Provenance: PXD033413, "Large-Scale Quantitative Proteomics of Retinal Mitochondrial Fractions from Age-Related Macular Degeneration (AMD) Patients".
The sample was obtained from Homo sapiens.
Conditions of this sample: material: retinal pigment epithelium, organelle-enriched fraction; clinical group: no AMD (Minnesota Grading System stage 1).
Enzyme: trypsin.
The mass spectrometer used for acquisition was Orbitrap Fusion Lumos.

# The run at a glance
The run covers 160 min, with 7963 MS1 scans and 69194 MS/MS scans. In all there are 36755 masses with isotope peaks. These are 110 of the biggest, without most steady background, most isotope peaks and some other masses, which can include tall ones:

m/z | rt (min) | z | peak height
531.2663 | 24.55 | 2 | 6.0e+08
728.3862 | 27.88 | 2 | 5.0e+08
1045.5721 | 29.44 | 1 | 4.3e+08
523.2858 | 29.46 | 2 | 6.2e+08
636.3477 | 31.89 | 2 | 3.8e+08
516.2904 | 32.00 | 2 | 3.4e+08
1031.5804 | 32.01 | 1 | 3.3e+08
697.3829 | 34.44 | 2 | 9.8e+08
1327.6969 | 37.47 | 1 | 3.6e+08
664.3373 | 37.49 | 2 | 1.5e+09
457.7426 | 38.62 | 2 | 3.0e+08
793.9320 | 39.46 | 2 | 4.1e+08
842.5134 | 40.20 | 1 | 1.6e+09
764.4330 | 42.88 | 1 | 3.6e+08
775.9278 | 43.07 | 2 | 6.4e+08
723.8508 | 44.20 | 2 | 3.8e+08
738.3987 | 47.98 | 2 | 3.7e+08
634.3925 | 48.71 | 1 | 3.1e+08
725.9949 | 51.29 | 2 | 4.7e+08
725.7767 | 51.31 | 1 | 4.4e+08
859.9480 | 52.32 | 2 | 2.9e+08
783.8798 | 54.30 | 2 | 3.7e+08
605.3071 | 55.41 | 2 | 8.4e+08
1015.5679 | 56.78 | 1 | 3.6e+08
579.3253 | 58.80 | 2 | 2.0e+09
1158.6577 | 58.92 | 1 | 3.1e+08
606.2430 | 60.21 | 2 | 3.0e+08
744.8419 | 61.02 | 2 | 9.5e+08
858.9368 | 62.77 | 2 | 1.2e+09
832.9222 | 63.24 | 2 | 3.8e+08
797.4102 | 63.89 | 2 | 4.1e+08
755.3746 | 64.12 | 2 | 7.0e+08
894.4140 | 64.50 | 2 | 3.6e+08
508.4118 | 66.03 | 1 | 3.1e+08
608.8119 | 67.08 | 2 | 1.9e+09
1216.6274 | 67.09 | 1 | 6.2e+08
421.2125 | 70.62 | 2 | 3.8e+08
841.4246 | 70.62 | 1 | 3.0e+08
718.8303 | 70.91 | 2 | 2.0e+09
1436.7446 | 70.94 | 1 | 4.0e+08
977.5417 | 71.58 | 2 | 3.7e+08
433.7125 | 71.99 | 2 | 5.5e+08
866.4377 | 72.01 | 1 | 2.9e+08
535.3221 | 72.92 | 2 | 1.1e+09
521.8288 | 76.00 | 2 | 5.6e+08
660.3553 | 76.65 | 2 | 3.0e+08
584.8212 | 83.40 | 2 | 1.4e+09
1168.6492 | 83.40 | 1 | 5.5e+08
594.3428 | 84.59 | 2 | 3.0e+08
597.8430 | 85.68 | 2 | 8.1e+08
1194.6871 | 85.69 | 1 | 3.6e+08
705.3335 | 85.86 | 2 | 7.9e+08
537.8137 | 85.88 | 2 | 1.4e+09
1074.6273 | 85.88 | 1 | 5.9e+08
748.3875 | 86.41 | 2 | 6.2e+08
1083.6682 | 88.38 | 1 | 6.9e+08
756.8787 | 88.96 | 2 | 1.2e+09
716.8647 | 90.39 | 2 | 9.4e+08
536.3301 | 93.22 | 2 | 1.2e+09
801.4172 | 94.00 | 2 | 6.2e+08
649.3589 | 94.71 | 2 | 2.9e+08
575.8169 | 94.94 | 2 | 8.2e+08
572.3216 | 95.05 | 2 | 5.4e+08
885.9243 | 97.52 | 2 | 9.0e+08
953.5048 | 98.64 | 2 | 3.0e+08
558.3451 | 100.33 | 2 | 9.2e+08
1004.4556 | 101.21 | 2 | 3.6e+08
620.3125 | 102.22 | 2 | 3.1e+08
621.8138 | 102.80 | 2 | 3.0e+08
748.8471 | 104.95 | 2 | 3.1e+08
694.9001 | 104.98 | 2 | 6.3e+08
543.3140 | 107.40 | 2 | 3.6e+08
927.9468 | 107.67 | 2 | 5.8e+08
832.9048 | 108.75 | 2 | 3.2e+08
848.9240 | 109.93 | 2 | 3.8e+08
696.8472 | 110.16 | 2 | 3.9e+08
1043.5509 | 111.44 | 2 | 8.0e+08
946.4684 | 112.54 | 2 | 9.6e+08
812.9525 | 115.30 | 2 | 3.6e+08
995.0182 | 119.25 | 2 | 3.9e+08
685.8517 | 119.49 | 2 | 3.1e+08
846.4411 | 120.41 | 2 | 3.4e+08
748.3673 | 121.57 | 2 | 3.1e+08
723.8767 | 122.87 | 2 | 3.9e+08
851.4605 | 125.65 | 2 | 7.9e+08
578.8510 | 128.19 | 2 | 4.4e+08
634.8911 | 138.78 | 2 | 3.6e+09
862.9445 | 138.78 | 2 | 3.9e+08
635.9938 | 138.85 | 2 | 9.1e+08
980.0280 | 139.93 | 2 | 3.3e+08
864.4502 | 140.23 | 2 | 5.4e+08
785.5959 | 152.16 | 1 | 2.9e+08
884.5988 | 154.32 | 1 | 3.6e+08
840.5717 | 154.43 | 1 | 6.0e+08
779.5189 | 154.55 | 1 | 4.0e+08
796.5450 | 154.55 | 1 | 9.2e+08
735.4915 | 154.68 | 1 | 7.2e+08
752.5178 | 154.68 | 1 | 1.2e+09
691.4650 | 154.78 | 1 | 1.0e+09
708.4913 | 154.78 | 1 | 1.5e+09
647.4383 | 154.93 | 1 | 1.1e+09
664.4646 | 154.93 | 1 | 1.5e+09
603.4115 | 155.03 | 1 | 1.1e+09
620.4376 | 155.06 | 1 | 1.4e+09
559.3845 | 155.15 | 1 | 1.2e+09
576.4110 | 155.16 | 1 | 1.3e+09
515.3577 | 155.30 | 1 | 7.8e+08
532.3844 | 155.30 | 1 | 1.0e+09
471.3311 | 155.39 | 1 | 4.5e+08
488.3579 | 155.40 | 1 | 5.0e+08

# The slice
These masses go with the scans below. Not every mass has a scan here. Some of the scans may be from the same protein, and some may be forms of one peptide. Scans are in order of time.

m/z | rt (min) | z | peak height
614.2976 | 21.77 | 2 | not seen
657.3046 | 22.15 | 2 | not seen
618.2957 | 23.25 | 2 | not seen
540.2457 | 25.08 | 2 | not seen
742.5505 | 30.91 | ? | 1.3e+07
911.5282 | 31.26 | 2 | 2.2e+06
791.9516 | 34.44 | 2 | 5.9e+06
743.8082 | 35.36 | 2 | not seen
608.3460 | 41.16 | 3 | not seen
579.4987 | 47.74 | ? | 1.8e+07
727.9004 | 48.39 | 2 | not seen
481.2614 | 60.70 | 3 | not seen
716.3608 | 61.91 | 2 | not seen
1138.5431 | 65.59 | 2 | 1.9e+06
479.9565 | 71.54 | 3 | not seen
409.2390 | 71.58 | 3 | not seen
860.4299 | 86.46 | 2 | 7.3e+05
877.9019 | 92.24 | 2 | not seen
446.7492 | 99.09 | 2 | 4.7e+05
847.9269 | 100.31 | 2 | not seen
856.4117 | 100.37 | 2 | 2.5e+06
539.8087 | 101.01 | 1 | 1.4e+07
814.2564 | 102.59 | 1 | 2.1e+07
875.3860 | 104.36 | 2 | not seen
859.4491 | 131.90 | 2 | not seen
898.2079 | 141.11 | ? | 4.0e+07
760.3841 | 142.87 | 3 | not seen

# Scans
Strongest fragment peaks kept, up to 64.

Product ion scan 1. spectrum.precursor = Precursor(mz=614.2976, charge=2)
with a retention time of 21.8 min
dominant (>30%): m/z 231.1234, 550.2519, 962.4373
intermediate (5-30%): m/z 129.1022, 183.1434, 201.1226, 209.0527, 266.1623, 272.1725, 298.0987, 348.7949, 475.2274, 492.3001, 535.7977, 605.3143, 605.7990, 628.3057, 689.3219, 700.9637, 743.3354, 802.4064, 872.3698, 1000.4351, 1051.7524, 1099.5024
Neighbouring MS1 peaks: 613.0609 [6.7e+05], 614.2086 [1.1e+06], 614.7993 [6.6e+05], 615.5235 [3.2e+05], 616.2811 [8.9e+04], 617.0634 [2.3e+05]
Plausible peptides:
- KHC(cam)IVDNGER: 0.99
Explained peaks:
m/z 475.2274: y4+
m/z 689.3219: y6+
m/z 802.4064: y7+
m/z 962.4373: y8+
m/z 1099.5024: y9+
m/z 550.2519: y9++
m/z 266.1623: b2+
m/z 298.0987: internal HC(cam)

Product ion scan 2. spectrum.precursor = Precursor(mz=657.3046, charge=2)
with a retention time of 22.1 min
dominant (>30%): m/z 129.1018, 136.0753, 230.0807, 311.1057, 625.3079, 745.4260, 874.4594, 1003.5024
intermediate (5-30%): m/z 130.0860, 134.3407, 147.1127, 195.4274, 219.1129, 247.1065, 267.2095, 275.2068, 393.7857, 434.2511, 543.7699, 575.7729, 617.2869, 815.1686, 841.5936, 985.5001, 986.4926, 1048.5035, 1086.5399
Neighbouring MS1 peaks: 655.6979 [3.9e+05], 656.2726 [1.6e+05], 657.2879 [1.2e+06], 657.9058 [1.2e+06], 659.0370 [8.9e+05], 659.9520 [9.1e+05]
Plausible peptides:
- YM(ox)EENDQLKK: 0.99
Explained peaks:
m/z 147.1127: y1+
m/z 275.2068: y2+
m/z 745.4260: y6+
m/z 874.4594: y7+
m/z 1003.5024: y8+
m/z 575.7729: y9++
m/z 311.1057: b2+
m/z 129.1018: y1-H2O+
m/z 130.0860: y1-NH3+
m/z 985.5001: y8-H2O+
m/z 1086.5399: y9-CH4SO+
m/z 543.7699: y9-CH4SO++
m/z 247.1065: b2-CH4SO+
m/z 625.3079: precursor-CH4SO++
m/z 136.0753: imm(Y)

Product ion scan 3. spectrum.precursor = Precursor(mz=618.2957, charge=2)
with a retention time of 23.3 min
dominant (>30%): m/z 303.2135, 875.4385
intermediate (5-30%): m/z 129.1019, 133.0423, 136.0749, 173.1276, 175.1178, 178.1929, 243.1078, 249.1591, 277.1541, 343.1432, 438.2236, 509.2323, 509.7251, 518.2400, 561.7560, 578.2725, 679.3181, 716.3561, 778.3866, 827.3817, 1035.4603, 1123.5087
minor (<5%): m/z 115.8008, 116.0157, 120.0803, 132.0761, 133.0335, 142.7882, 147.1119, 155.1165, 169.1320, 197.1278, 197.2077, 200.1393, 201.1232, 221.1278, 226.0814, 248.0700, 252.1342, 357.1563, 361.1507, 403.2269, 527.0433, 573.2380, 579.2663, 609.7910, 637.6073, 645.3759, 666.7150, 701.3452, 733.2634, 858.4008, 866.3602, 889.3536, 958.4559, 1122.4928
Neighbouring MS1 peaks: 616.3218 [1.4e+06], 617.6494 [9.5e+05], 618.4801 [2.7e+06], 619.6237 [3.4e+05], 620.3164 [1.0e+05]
Plausible peptides:
- LSC(cam)PVTC(cam)DKR: 0.99
Explained peaks:
m/z 175.1178: y1+
m/z 303.2135: y2+
m/z 578.2725: y4+
m/z 679.3181: y5+
m/z 778.3866: y6+
m/z 875.4385: y7+
m/z 438.2236: y7++
m/z 1035.4603: y8+
m/z 518.2400: y8++
m/z 1122.4928: y9+
m/z 561.7560: y9++
m/z 201.1232: b2+
m/z 361.1507: b3+
m/z 858.4008: y7-NH3+
m/z 509.2323: y8-H2O++
m/z 509.7251: y8-NH3++
m/z 343.1432: b3-H2O+
m/z 173.1276: a2+
m/z 609.7910: precursor-NH3++
m/z 169.1320: internal PV-CO
m/z 197.1278: internal PV
m/z 248.0700: internal SC(cam)
m/z 357.1563: internal C(cam)PV
m/z 133.0423: imm(C(cam))

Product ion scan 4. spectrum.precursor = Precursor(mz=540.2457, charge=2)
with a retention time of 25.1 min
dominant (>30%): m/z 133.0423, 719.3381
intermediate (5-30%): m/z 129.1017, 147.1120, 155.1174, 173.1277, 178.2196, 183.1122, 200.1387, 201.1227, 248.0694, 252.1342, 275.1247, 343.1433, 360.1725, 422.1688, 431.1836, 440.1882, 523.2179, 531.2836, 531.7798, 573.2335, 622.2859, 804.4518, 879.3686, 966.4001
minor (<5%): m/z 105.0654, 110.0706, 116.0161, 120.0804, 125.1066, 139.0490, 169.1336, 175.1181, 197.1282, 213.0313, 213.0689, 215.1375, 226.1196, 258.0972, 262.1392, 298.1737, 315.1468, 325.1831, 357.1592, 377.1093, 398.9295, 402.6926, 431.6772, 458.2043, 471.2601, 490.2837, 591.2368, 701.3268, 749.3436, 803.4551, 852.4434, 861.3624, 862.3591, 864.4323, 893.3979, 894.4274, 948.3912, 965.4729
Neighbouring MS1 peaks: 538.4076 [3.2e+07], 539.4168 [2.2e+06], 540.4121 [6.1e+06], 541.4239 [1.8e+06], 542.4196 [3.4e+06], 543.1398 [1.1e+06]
Compared with scan 3, this peptide measures about 156.10 Da lighter. Recurring here: scan 3's b2+. Shifted by that mass: that scan's y2+ to 147.1120 (y1+ here), y4+ to 422.1688 (y3+ here), y5+ to 523.2179 (y4+ here), y6+ to 622.2859 (y5+ here), y7+ to 719.3381 (y6+ here).
Plausible peptides:
- LSC(cam)PVTC(cam)DK: 0.99
Explained peaks:
m/z 147.1120: y1+
m/z 262.1392: y2+
m/z 422.1688: y3+
m/z 523.2179: y4+
m/z 622.2859: y5+
m/z 719.3381: y6+
m/z 360.1725: y6++
m/z 879.3686: y7+
m/z 440.1882: y7++
m/z 966.4001: y8+
m/z 201.1227: b2+
m/z 458.2043: b4+
m/z 129.1017: y1-H2O+
m/z 701.3268: y6-H2O+
m/z 861.3624: y7-H2O+
m/z 431.1836: y7-H2O++
m/z 431.6772: y7-NH3++
m/z 948.3912: y8-H2O+
m/z 183.1122: b2-H2O+
m/z 343.1433: b3-H2O+
m/z 173.1277: a2+
m/z 169.1336: internal PV-CO
m/z 197.1282: internal PV
m/z 248.0694: internal SC(cam)
m/z 298.1737: internal PVT
m/z 357.1592: internal C(cam)PV
m/z 377.1093: internal TC(cam)D
m/z 573.2335: internal PVTC(cam)D
m/z 133.0423: imm(C(cam))

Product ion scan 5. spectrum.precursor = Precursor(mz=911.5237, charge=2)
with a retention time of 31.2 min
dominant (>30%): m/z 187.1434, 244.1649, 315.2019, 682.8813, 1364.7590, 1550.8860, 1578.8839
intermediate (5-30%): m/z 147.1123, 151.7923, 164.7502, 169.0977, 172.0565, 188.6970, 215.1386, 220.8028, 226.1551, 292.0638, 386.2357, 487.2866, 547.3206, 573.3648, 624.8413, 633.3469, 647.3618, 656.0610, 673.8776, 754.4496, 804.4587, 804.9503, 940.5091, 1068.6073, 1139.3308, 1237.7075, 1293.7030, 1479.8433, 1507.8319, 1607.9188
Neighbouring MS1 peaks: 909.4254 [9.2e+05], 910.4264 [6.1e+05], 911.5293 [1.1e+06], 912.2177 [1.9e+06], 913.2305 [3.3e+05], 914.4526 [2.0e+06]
Plausible peptides:
- TIPITREEKPAVTAAPK: 0.99
Explained peaks:
m/z 147.1123: y1+
m/z 244.1649: y2+
m/z 315.2019: y3+
m/z 386.2357: y4+
m/z 487.2866: y5+
m/z 754.4496: y8+
m/z 1607.9188: y15+
m/z 804.4587: y15++
m/z 215.1386: b2+
m/z 940.5091: b8+
m/z 1068.6073: b9+
m/z 1507.8319: b14+
m/z 1578.8839: b15+
m/z 226.1551: y2-H2O+
m/z 187.1434: a2+
m/z 1479.8433: a14+
m/z 1550.8860: a15+
m/z 169.0977: internal PA

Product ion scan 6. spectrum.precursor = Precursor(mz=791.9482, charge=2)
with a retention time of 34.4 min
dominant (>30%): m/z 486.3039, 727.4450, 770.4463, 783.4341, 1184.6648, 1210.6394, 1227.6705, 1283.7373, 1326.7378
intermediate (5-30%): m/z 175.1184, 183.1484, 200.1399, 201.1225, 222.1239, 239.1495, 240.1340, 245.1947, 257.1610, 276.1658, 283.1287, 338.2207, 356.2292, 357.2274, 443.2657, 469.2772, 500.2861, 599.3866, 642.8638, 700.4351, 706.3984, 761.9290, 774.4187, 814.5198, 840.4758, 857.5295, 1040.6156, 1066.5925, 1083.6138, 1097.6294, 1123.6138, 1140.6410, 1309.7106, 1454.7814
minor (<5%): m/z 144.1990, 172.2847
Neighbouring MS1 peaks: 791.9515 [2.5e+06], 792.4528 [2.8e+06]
Plausible peptides:
- KQVSGPER(cit)TIPITR: 0.90
Explained peaks:
m/z 175.1184: y1+
m/z 276.1658: y2+
m/z 486.3039: y4+
m/z 599.3866: y5+
m/z 700.4351: y6+
m/z 857.5295: y7+
m/z 1083.6138: y9+
m/z 1140.6410: y10+
m/z 1227.6705: y11+
m/z 1326.7378: y12+
m/z 1454.7814: y13+
m/z 257.1610: b2+
m/z 356.2292: b3+
m/z 443.2657: b4+
m/z 500.2861: b5+
m/z 469.2772: y4-NH3+
m/z 1066.5925: y9-NH3+
m/z 1123.6138: y10-NH3+
m/z 1210.6394: y11-NH3+
m/z 1309.7106: y12-NH3+
m/z 239.1495: b2-H2O+
m/z 240.1340: b2-NH3+
m/z 338.2207: b3-H2O+
m/z 783.4341: precursor-NH3++

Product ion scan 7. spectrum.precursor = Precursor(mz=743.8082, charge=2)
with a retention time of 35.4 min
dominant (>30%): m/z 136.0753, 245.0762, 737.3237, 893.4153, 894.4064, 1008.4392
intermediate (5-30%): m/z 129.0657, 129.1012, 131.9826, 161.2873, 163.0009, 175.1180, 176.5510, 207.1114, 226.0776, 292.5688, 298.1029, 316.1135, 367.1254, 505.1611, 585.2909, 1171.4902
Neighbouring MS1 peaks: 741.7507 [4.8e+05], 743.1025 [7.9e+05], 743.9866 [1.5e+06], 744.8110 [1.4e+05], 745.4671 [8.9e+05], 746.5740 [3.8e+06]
Plausible peptides:
- EDAYDGVTSENMR: 0.99
Explained peaks:
m/z 175.1180: y1+
m/z 737.3237: y6+
m/z 893.4153: y8+
m/z 1008.4392: y9+
m/z 245.0762: b2+
m/z 316.1135: b3+
m/z 298.1029: b3-H2O+
m/z 136.0753: imm(Y)

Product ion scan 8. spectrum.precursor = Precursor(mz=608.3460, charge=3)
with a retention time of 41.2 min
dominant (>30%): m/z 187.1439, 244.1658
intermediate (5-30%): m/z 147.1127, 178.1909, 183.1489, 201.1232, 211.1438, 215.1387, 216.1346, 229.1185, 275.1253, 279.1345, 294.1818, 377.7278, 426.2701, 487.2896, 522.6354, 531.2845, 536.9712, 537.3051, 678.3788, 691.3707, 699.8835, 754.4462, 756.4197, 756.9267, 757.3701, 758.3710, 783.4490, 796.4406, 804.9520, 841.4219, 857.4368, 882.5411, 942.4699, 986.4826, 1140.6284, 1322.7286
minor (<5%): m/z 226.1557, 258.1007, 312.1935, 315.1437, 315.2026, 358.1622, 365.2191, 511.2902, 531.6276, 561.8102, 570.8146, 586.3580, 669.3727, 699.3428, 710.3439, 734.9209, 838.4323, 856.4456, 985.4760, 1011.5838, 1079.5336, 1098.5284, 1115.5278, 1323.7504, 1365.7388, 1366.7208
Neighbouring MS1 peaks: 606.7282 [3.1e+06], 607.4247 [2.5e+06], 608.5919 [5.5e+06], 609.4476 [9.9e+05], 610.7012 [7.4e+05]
Relative to scan 5, this peptide measures about 0.98 Da heavier. The peaks in common include scan 5's b2+, y1+, y2+, y3+, y5+ and y8+. Moved by the same mass, divided by the ion's charge: scan 5's y15++ to 804.9520.
Plausible peptides:
- TIPITR(cit)EEKPAVTAAPK: 0.90
Explained peaks:
m/z 147.1127: y1+
m/z 244.1658: y2+
m/z 315.2026: y3+
m/z 487.2896: y5+
m/z 586.3580: y6+
m/z 754.4462: y8+
m/z 377.7278: y8++
m/z 882.5411: y9+
m/z 1011.5838: y10+
m/z 1140.6284: y11+
m/z 570.8146: y11++
m/z 699.8835: y13++
m/z 756.4197: y14++
m/z 804.9520: y15++
m/z 536.9712: y15+++
m/z 215.1387: b2+
m/z 312.1935: b3+
m/z 226.1557: y2-H2O+
m/z 561.8102: y11-H2O++
m/z 691.3707: y13-NH3++
m/z 796.4406: y15-NH3++
m/z 294.1818: b3-H2O+
m/z 187.1439: a2+
m/z 183.1489: internal IP-CO
m/z 201.1232: internal VT
m/z 211.1438: internal IP
m/z 511.2902: internal PAVTAA
m/z 537.3051: y15+++ M+1
m/z 756.9267: y14++ M+1

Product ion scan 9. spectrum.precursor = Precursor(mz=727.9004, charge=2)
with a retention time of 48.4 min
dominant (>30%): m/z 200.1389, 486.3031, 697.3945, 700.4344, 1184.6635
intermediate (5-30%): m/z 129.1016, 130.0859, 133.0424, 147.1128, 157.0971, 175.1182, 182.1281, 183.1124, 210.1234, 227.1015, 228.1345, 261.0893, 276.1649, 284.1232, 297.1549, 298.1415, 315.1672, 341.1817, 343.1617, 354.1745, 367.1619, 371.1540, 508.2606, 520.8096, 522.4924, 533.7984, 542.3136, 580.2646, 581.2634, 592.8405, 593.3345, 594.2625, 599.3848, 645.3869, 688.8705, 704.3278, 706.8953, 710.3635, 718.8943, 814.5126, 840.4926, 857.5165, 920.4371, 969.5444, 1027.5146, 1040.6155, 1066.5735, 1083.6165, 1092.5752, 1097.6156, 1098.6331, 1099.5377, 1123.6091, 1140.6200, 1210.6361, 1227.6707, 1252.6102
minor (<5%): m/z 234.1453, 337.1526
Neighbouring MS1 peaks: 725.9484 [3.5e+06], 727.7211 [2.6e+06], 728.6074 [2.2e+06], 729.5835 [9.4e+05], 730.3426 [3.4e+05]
Relative to scan 6, the neutral mass is about 128.10 Da lighter. The peaks in common include scan 6's y2+, y4+, y5+, y6+, y7+, y9+, y10+ and y11+. Shifted by that mass: scan 6's b3+ to 228.1345 (b2+ here), b4+ to 315.1672 (b3+ here).
Plausible peptides:
- QVSGPER(cit)TIPITR: 0.90
Explained peaks:
m/z 175.1182: y1+
m/z 276.1649: y2+
m/z 486.3031: y4+
m/z 599.3848: y5+
m/z 700.4344: y6+
m/z 857.5165: y7+
m/z 1083.6165: y9+
m/z 542.3136: y9++
m/z 1140.6200: y10+
m/z 1227.6707: y11+
m/z 228.1345: b2+
m/z 315.1672: b3+
m/z 1066.5735: b10+
m/z 840.4926: y7-NH3+
m/z 969.5444: y8-NH3+
m/z 533.7984: y9-NH3++
m/z 1123.6091: y10-NH3+
m/z 1210.6361: y11-NH3+
m/z 210.1234: b2-H2O+
m/z 297.1549: b3-H2O+
m/z 298.1415: b3-NH3+
m/z 354.1745: b4-H2O+
m/z 580.2646: b6-H2O+
m/z 581.2634: b6-NH3+
m/z 200.1389: a2+
m/z 718.8943: precursor-H2O++
m/z 227.1015: internal PE
m/z 284.1232: internal GPE
m/z 341.1817: internal VSGP
m/z 371.1540: internal SGPE

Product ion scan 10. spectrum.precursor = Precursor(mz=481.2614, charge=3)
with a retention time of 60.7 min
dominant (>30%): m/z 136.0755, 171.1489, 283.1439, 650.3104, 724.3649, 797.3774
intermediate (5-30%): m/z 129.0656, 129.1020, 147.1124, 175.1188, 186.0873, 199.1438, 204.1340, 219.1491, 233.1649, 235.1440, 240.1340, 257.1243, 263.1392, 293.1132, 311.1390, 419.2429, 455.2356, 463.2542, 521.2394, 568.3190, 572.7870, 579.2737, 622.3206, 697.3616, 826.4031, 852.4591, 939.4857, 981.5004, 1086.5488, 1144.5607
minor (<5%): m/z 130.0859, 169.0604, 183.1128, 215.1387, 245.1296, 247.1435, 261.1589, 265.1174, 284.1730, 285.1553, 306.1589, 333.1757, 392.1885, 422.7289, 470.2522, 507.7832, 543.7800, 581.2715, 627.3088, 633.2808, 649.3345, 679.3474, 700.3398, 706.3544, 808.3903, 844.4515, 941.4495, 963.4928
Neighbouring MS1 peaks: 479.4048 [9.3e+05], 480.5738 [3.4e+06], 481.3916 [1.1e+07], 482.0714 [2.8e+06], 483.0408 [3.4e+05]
Plausible peptides:
- VVVYEKPFFEGK: 0.99
Explained peaks:
m/z 147.1124: y1+
m/z 204.1340: y2+
m/z 333.1757: y3+
m/z 627.3088: y5+
m/z 724.3649: y6+
m/z 852.4591: y7+
m/z 981.5004: y8+
m/z 1144.5607: y9+
m/z 572.7870: y9++
m/z 622.3206: y10++
m/z 199.1438: b2+
m/z 129.1020: y1-H2O+
m/z 130.0859: y1-NH3+
m/z 706.3544: y6-H2O+
m/z 963.4928: y8-H2O+
m/z 171.1489: a2+
m/z 521.2394: internal PFFE
m/z 136.0755: imm(Y)
Further peaks fit a co-eluting peptide: YFAC(cam)LMR (2+, m/z 480.72): y1+ 175.1188, y2+ 306.1589, b2+ 311.1390, y3+ 419.2429, y4+ 579.2737, y5+ 650.3104, y6+ 797.3774

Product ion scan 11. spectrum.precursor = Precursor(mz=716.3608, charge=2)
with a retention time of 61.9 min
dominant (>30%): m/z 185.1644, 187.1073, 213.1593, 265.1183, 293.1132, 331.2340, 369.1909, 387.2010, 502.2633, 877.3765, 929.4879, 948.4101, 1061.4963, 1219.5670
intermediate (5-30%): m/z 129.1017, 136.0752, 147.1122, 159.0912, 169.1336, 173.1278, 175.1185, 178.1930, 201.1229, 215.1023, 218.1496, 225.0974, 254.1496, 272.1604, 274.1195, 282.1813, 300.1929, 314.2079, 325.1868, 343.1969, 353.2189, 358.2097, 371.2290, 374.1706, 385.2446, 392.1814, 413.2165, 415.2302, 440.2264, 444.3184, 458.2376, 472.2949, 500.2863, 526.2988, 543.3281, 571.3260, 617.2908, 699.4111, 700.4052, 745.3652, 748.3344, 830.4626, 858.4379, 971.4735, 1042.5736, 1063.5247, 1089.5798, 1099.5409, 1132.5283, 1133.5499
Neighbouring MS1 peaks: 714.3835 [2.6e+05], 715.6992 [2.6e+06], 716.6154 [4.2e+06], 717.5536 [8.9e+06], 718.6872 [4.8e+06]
Plausible peptides:
- VISALAEMDSGPNK: 0.99
Explained peaks:
m/z 147.1122: y1+
m/z 358.2097: y3+
m/z 415.2302: y4+
m/z 502.2633: y5+
m/z 617.2908: y6+
m/z 748.3344: y7+
m/z 877.3765: y8+
m/z 948.4101: y9+
m/z 1061.4963: y10+
m/z 1132.5283: y11+
m/z 1219.5670: y12+
m/z 213.1593: b2+
m/z 300.1929: b3+
m/z 371.2290: b4+
m/z 129.1017: y1-H2O+
m/z 282.1813: b3-H2O+
m/z 353.2189: b4-H2O+
m/z 185.1644: a2+
m/z 254.1496: internal ISA-H2O
m/z 272.1604: internal ISA
m/z 343.1969: internal SALA
m/z 385.2446: internal ISAL

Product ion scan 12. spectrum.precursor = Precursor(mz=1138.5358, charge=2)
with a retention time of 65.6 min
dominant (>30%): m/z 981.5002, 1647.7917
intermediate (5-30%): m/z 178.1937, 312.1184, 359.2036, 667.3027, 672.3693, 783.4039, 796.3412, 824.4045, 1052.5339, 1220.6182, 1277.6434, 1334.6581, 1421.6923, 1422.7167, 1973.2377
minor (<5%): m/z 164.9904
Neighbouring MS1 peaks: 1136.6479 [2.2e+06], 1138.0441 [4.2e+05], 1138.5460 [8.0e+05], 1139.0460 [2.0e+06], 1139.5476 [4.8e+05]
Plausible peptides:
- EAEGELPESGGPAAPPDAELSPR: 0.90
Explained peaks:
m/z 359.2036: y3+
m/z 672.3693: y6+
m/z 981.5002: y9+
m/z 1052.5339: y10+
m/z 1220.6182: y12+
m/z 1277.6434: y13+
m/z 1334.6581: y14+
m/z 1421.6923: y15+
m/z 1647.7917: y17+
m/z 824.4045: y17++
m/z 312.1184: b3-H2O+

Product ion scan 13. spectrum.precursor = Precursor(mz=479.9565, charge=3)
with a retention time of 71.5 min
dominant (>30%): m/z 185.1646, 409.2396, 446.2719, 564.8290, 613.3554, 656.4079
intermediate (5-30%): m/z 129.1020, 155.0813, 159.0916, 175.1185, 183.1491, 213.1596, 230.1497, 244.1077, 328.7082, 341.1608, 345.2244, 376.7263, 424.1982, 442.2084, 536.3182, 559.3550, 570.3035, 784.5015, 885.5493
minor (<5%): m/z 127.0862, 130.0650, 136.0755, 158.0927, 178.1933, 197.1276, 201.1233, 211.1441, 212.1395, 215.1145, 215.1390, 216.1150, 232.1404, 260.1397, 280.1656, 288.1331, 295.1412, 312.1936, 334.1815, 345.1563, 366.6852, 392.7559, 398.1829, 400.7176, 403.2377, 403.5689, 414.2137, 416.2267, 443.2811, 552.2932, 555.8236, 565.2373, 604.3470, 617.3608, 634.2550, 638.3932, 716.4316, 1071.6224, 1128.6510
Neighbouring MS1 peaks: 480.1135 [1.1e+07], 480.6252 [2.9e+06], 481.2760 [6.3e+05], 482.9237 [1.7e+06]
Plausible peptides:
- LVPGWTKPITIGR: 0.99
Explained peaks:
m/z 175.1185: y1+
m/z 232.1404: y2+
m/z 345.2244: y3+
m/z 446.2719: y4+
m/z 559.3550: y5+
m/z 656.4079: y6+
m/z 328.7082: y6++
m/z 784.5015: y7+
m/z 392.7559: y7++
m/z 885.5493: y8+
m/z 443.2811: y8++
m/z 1071.6224: y9+
m/z 536.3182: y9++
m/z 1128.6510: y10+
m/z 564.8290: y10++
m/z 613.3554: y11++
m/z 409.2396: y11+++
m/z 213.1596: b2+
m/z 158.0927: y1-NH3+
m/z 215.1145: y2-NH3+
m/z 638.3932: y6-H2O+
m/z 555.8236: y10-H2O++
m/z 604.3470: y11-H2O++
m/z 185.1646: a2+
m/z 127.0862: internal PG-CO
m/z 155.0813: internal PG
m/z 183.1491: internal PI-CO
m/z 197.1276: internal VP
m/z 211.1441: internal PI
m/z 212.1395: internal TK-H2O
m/z 215.1390: internal IT
m/z 216.1150: internal GW-CO
m/z 230.1497: internal TK
m/z 244.1077: internal GW
m/z 260.1397: internal WT-CO
m/z 288.1331: internal WT
m/z 312.1936: internal PIT
m/z 341.1608: internal PGW
m/z 345.1563: internal GWT
m/z 416.2267: internal WTK
m/z 442.2084: internal PGWT
m/z 570.3035: internal PGWTK
m/z 159.0916: imm(W)

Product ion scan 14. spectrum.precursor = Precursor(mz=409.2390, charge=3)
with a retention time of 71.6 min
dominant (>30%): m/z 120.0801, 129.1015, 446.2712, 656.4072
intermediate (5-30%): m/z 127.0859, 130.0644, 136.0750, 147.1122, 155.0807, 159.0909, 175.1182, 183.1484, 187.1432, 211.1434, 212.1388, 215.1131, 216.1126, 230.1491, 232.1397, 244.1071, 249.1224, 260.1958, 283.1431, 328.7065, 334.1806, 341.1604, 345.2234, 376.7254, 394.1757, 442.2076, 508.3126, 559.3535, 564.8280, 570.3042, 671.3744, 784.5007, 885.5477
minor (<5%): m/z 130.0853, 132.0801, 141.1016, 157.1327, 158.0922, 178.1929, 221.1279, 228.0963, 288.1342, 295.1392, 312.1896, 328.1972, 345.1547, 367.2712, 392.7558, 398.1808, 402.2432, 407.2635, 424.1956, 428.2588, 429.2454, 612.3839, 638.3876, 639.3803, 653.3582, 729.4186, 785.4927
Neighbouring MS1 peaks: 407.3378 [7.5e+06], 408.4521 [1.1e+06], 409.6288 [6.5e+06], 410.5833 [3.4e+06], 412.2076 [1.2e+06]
Compared with scan 13, this peptide measures about 212.15 Da lighter. Recurring here: scan 13's y4+, y5+, y6+, y6++, y7+, y7++, y8+ and y10++.
Plausible peptides:
- PGWTKPITIGR: 0.99
Explained peaks:
m/z 175.1182: y1+
m/z 232.1397: y2+
m/z 345.2234: y3+
m/z 446.2712: y4+
m/z 559.3535: y5+
m/z 656.4072: y6+
m/z 328.7065: y6++
m/z 784.5007: y7+
m/z 392.7558: y7++
m/z 885.5477: y8+
m/z 564.8280: y10++
m/z 155.0807: b2+
m/z 341.1604: b3+
m/z 442.2076: b4+
m/z 570.3042: b5+
m/z 334.1806: b6++
m/z 158.0922: y1-NH3+
m/z 215.1131: y2-NH3+
m/z 328.1972: y3-NH3+
m/z 428.2588: y4-H2O+
m/z 429.2454: y4-NH3+
m/z 639.3803: y6-NH3+
m/z 424.1956: b4-H2O+
m/z 127.0859: a2+
m/z 183.1484: internal PI-CO
m/z 211.1434: internal PI
m/z 212.1388: internal TK-H2O
m/z 216.1126: internal GW-CO
m/z 230.1491: internal TK
m/z 244.1071: internal GW
m/z 288.1342: internal WT
m/z 312.1896: internal PIT
m/z 345.1547: internal GWT
m/z 159.0909: imm(W)

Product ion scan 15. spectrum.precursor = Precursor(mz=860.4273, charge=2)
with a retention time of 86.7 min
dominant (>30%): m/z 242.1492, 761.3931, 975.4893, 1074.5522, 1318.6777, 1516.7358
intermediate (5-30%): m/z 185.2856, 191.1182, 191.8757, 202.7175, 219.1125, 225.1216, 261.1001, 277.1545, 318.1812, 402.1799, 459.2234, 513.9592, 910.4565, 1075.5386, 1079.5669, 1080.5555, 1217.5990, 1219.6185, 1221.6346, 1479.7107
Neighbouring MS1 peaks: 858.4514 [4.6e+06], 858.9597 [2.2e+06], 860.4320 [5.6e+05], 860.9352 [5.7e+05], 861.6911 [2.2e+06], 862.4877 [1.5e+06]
Plausible peptides:
- LQC(cam)PFVDVPAGTYPR: 0.90
Explained peaks:
m/z 761.3931: y7+
m/z 975.4893: y9+
m/z 1074.5522: y10+
m/z 1221.6346: y11+
m/z 1318.6777: y12+
m/z 242.1492: b2+
m/z 402.1799: b3+
m/z 225.1216: b2-NH3+
m/z 459.2234: internal PFVD

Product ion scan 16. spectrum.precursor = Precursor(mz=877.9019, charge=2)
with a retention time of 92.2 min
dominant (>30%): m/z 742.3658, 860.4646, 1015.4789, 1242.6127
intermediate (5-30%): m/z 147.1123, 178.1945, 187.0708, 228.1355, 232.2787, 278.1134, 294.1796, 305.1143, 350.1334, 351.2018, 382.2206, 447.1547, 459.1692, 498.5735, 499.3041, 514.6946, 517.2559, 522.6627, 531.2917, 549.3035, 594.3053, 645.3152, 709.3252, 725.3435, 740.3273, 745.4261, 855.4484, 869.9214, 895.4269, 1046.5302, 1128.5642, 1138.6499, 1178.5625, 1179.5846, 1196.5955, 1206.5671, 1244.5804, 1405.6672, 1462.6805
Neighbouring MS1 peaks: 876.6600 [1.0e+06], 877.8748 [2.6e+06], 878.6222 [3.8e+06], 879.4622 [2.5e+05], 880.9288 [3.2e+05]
Plausible peptides:
- DAYYNLC(cam)LPQRPNM: 0.99
Explained peaks:
m/z 517.2559: y4+
m/z 645.3152: y5+
m/z 742.3658: y6+
m/z 855.4484: y7+
m/z 1015.4789: y8+
m/z 1128.5642: y9+
m/z 1242.6127: y10+
m/z 1405.6672: y11+
m/z 187.0708: b2+
m/z 350.1334: b3+
m/z 740.3273: b6+
m/z 725.3435: y6-NH3+
m/z 228.1355: internal NL
m/z 278.1134: internal YN
m/z 382.2206: internal PQR

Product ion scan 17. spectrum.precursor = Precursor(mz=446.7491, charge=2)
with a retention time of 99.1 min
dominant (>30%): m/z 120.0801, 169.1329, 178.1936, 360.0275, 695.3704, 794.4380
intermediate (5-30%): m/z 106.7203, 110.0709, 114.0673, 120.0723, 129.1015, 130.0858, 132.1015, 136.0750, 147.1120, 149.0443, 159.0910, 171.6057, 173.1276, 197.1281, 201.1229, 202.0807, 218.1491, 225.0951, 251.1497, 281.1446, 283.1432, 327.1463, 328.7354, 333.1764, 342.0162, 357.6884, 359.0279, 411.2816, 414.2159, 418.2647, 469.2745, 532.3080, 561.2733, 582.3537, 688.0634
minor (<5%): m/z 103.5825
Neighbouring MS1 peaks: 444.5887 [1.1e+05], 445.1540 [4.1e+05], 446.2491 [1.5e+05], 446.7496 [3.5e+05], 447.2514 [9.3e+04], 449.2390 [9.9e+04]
Plausible peptides:
- KQSMISAK: 0.50
Explained peaks:
m/z 147.1120: y1+
m/z 218.1491: y2+
m/z 418.2647: y4+
m/z 129.1015: y1-H2O+
m/z 130.0858: y1-NH3+
m/z 201.1229: y2-NH3+

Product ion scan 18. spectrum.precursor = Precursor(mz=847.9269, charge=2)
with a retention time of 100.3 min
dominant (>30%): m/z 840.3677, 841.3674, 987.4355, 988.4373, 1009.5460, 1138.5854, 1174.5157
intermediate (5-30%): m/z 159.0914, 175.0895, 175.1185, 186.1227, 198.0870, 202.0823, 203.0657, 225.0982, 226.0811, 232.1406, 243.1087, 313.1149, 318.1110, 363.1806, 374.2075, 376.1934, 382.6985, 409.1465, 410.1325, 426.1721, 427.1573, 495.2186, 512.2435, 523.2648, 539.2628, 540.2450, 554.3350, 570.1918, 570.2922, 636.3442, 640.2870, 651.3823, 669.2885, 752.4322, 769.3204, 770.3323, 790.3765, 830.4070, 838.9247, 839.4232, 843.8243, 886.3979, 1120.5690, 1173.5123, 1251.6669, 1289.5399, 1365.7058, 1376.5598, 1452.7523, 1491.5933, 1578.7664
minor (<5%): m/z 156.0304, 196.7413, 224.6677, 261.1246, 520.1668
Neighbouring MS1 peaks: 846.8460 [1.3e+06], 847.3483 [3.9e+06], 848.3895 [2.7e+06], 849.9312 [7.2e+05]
Plausible peptides:
- QNSNIEPYLIFSNR: 0.99
Explained peaks:
m/z 175.1185: y1+
m/z 376.1934: y3+
m/z 523.2648: y4+
m/z 636.3442: y5+
m/z 1009.5460: y8+
m/z 1138.5854: y9+
m/z 1251.6669: y10+
m/z 1365.7058: y11+
m/z 1452.7523: y12+
m/z 243.1087: b2+
m/z 1120.5690: y9-H2O+
m/z 225.0982: b2-H2O+
m/z 226.0811: b2-NH3+
m/z 313.1149: b3-NH3+
m/z 426.1721: b4-H2O+
m/z 427.1573: b4-NH3+
m/z 539.2628: b5-H2O+
m/z 540.2450: b5-NH3+
m/z 669.2885: b6-NH3+
m/z 838.9247: precursor-H2O++
m/z 839.4232: precursor-NH3++
m/z 374.2075: internal PYL

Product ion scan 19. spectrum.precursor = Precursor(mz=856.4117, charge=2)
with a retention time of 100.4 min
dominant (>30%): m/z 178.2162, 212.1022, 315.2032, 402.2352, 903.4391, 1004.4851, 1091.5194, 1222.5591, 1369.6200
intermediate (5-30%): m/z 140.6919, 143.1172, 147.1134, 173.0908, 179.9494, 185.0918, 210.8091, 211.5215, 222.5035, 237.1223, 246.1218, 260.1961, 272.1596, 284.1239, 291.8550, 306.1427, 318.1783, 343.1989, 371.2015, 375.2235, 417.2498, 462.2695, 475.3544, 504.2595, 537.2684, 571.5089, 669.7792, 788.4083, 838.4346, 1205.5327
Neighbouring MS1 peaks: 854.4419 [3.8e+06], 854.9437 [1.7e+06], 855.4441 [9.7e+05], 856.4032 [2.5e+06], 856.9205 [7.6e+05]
Plausible peptides:
- ATGLFMSTN(deam)GNLEDLK: 0.98
Explained peaks:
m/z 147.1134: y1+
m/z 260.1961: y2+
m/z 375.2235: y3+
m/z 504.2595: y4+
m/z 788.4083: y7+
m/z 903.4391: y8+
m/z 1004.4851: y9+
m/z 1091.5194: y10+
m/z 1222.5591: y11+
m/z 1369.6200: y12+
m/z 173.0908: b2+
m/z 343.1989: b4+
m/z 537.2684: y10-H2O++
m/z 1205.5327: y11-NH3+
m/z 212.1022: b3-H2O+
m/z 315.2032: a4+
m/z 272.1596: internal TGL
m/z 318.1783: internal GLF

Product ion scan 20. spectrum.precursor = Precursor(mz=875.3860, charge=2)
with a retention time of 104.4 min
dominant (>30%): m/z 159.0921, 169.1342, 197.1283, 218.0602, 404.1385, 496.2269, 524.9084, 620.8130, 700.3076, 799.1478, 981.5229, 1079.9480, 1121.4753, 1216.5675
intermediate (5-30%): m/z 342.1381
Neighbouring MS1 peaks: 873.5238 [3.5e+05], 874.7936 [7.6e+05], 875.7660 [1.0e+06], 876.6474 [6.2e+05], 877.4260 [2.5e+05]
Plausible peptides:
- GC(cam)WILYEQPNFEGH: 0.75
Explained peaks:
m/z 342.1381: y3+
m/z 700.3076: y6+
m/z 218.0602: b2+
m/z 404.1385: b3+
m/z 159.0921: imm(W)

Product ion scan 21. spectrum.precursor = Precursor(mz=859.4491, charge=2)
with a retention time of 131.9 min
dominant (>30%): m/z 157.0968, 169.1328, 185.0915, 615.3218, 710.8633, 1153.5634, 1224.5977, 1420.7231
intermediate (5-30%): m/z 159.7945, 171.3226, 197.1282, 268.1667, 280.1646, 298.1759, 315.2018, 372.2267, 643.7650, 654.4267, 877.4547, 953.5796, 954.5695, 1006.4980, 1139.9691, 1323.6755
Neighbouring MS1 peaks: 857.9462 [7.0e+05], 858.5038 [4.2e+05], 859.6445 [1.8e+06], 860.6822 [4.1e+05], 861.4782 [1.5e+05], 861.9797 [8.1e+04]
Plausible peptides:
- SPLPVAFEYVGWGPAK: 0.99
Explained peaks:
m/z 315.2018: y3+
m/z 372.2267: y4+
m/z 615.3218: y6+
m/z 877.4547: y8+
m/z 1006.4980: y9+
m/z 1153.5634: y10+
m/z 1224.5977: y11+
m/z 1323.6755: y12+
m/z 1420.7231: y13+
m/z 710.8633: y13++
m/z 185.0915: b2+
m/z 298.1759: b3+
m/z 280.1646: b3-H2O+
m/z 157.0968: a2+
m/z 169.1328: internal PV-CO
m/z 197.1282: internal PV
m/z 268.1667: internal PVA

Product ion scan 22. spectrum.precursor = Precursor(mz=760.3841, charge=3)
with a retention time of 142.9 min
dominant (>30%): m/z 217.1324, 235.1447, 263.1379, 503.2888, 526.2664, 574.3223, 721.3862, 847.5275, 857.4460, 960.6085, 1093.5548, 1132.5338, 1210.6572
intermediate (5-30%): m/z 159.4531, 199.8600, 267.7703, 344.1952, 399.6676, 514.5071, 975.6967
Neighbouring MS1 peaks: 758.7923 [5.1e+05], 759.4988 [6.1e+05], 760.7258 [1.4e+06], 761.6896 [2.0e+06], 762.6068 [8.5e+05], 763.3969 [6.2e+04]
Plausible peptides:
- EAPFVLEASEIGSDLFAGVEAK: 0.60
Explained peaks:
m/z 503.2888: y5+
m/z 574.3223: y6+
m/z 721.3862: y7+
m/z 1093.5548: y11+
m/z 857.4460: b8+
m/z 526.2664: b5-H2O+

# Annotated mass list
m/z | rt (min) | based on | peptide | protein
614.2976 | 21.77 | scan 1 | KHC(cam)IVDNGER | LRP2
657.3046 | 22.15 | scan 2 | YM(ox)EENDQLKK | BCAP31
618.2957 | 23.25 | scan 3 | LSC(cam)PVTC(cam)DKR | TECTB
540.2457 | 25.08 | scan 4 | LSC(cam)PVTC(cam)DK | TECTB
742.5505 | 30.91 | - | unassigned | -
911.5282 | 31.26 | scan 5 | TIPITREEKPAVTAAPK | CRYAB
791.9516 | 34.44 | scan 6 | KQVSGPER(cit)TIPITR | CRYAB
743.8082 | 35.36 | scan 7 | EDAYDGVTSENMR | TMEM106B
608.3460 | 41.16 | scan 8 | TIPITR(cit)EEKPAVTAAPK | CRYAB
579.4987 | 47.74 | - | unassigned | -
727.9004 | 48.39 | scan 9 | QVSGPER(cit)TIPITR | CRYAB
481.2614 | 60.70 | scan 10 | VVVYEKPFFEGK | CRYBG1
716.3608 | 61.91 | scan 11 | VISALAEMDSGPNK | KIF1A
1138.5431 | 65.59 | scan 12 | EAEGELPESGGPAAPPDAELSPR | CRYBG1
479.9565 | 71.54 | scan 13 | LVPGWTKPITIGR | IDH2
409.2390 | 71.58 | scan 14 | PGWTKPITIGR | IDH2
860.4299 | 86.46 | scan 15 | LQC(cam)PFVDVPAGTYPR | ARHGAP5
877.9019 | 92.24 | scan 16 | DAYYNLC(cam)LPQRPNM | UFSP2
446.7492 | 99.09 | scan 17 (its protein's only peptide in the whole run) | KQSMISAK (uncertain) | FSIP2, if the peptide is right (rests on one peptide)
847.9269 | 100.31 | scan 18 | QNSNIEPYLIFSNR | LRP2
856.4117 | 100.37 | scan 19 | ATGLFMSTN(deam)GNLEDLK | CRYBG1
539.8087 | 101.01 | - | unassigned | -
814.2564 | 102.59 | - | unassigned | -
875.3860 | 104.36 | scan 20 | GC(cam)WILYEQPNFEGH (uncertain) | CRYBG1, if the peptide is right
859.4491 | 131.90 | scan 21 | SPLPVAFEYVGWGPAK | SLC7A2
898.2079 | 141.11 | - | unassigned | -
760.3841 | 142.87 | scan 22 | EAPFVLEASEIGSDLFAGVEAK (uncertain) | TECTB, if the peptide is right

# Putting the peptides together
- Scans 1 and 18: 2 peptides of Low-density lipoprotein receptor-related protein 2 (LRP2, P98164). These scans cover residues 2690-2699 and 3193-3206 of its 4655 residues.
- Scans 3 and 4: 2 peptides of Beta-tectorin (TECTB, Q96PL2). These scans cover residues 274-283 of its 329 residues. Scan 22 may belong here too.
- Scans 5, 6, 8 and 9: 3 peptides of Alpha-crystallin B chain (CRYAB, P02511). These scans cover residues 150-174 of its 175 residues.
- Scans 10, 12 and 19: 3 peptides of Beta/gamma crystallin domain-containing protein 1 (CRYBG1, Q9Y4K1). These scans cover residues 192-214, 1628-1639 and 2004-2019 of its 2131 residues. Scan 20 may belong here too.
- Scans 13 and 14: 2 peptides of Isocitrate dehydrogenase [NADP], mitochondrial (IDH2, P48735). These scans cover residues 160-172 of its 452 residues.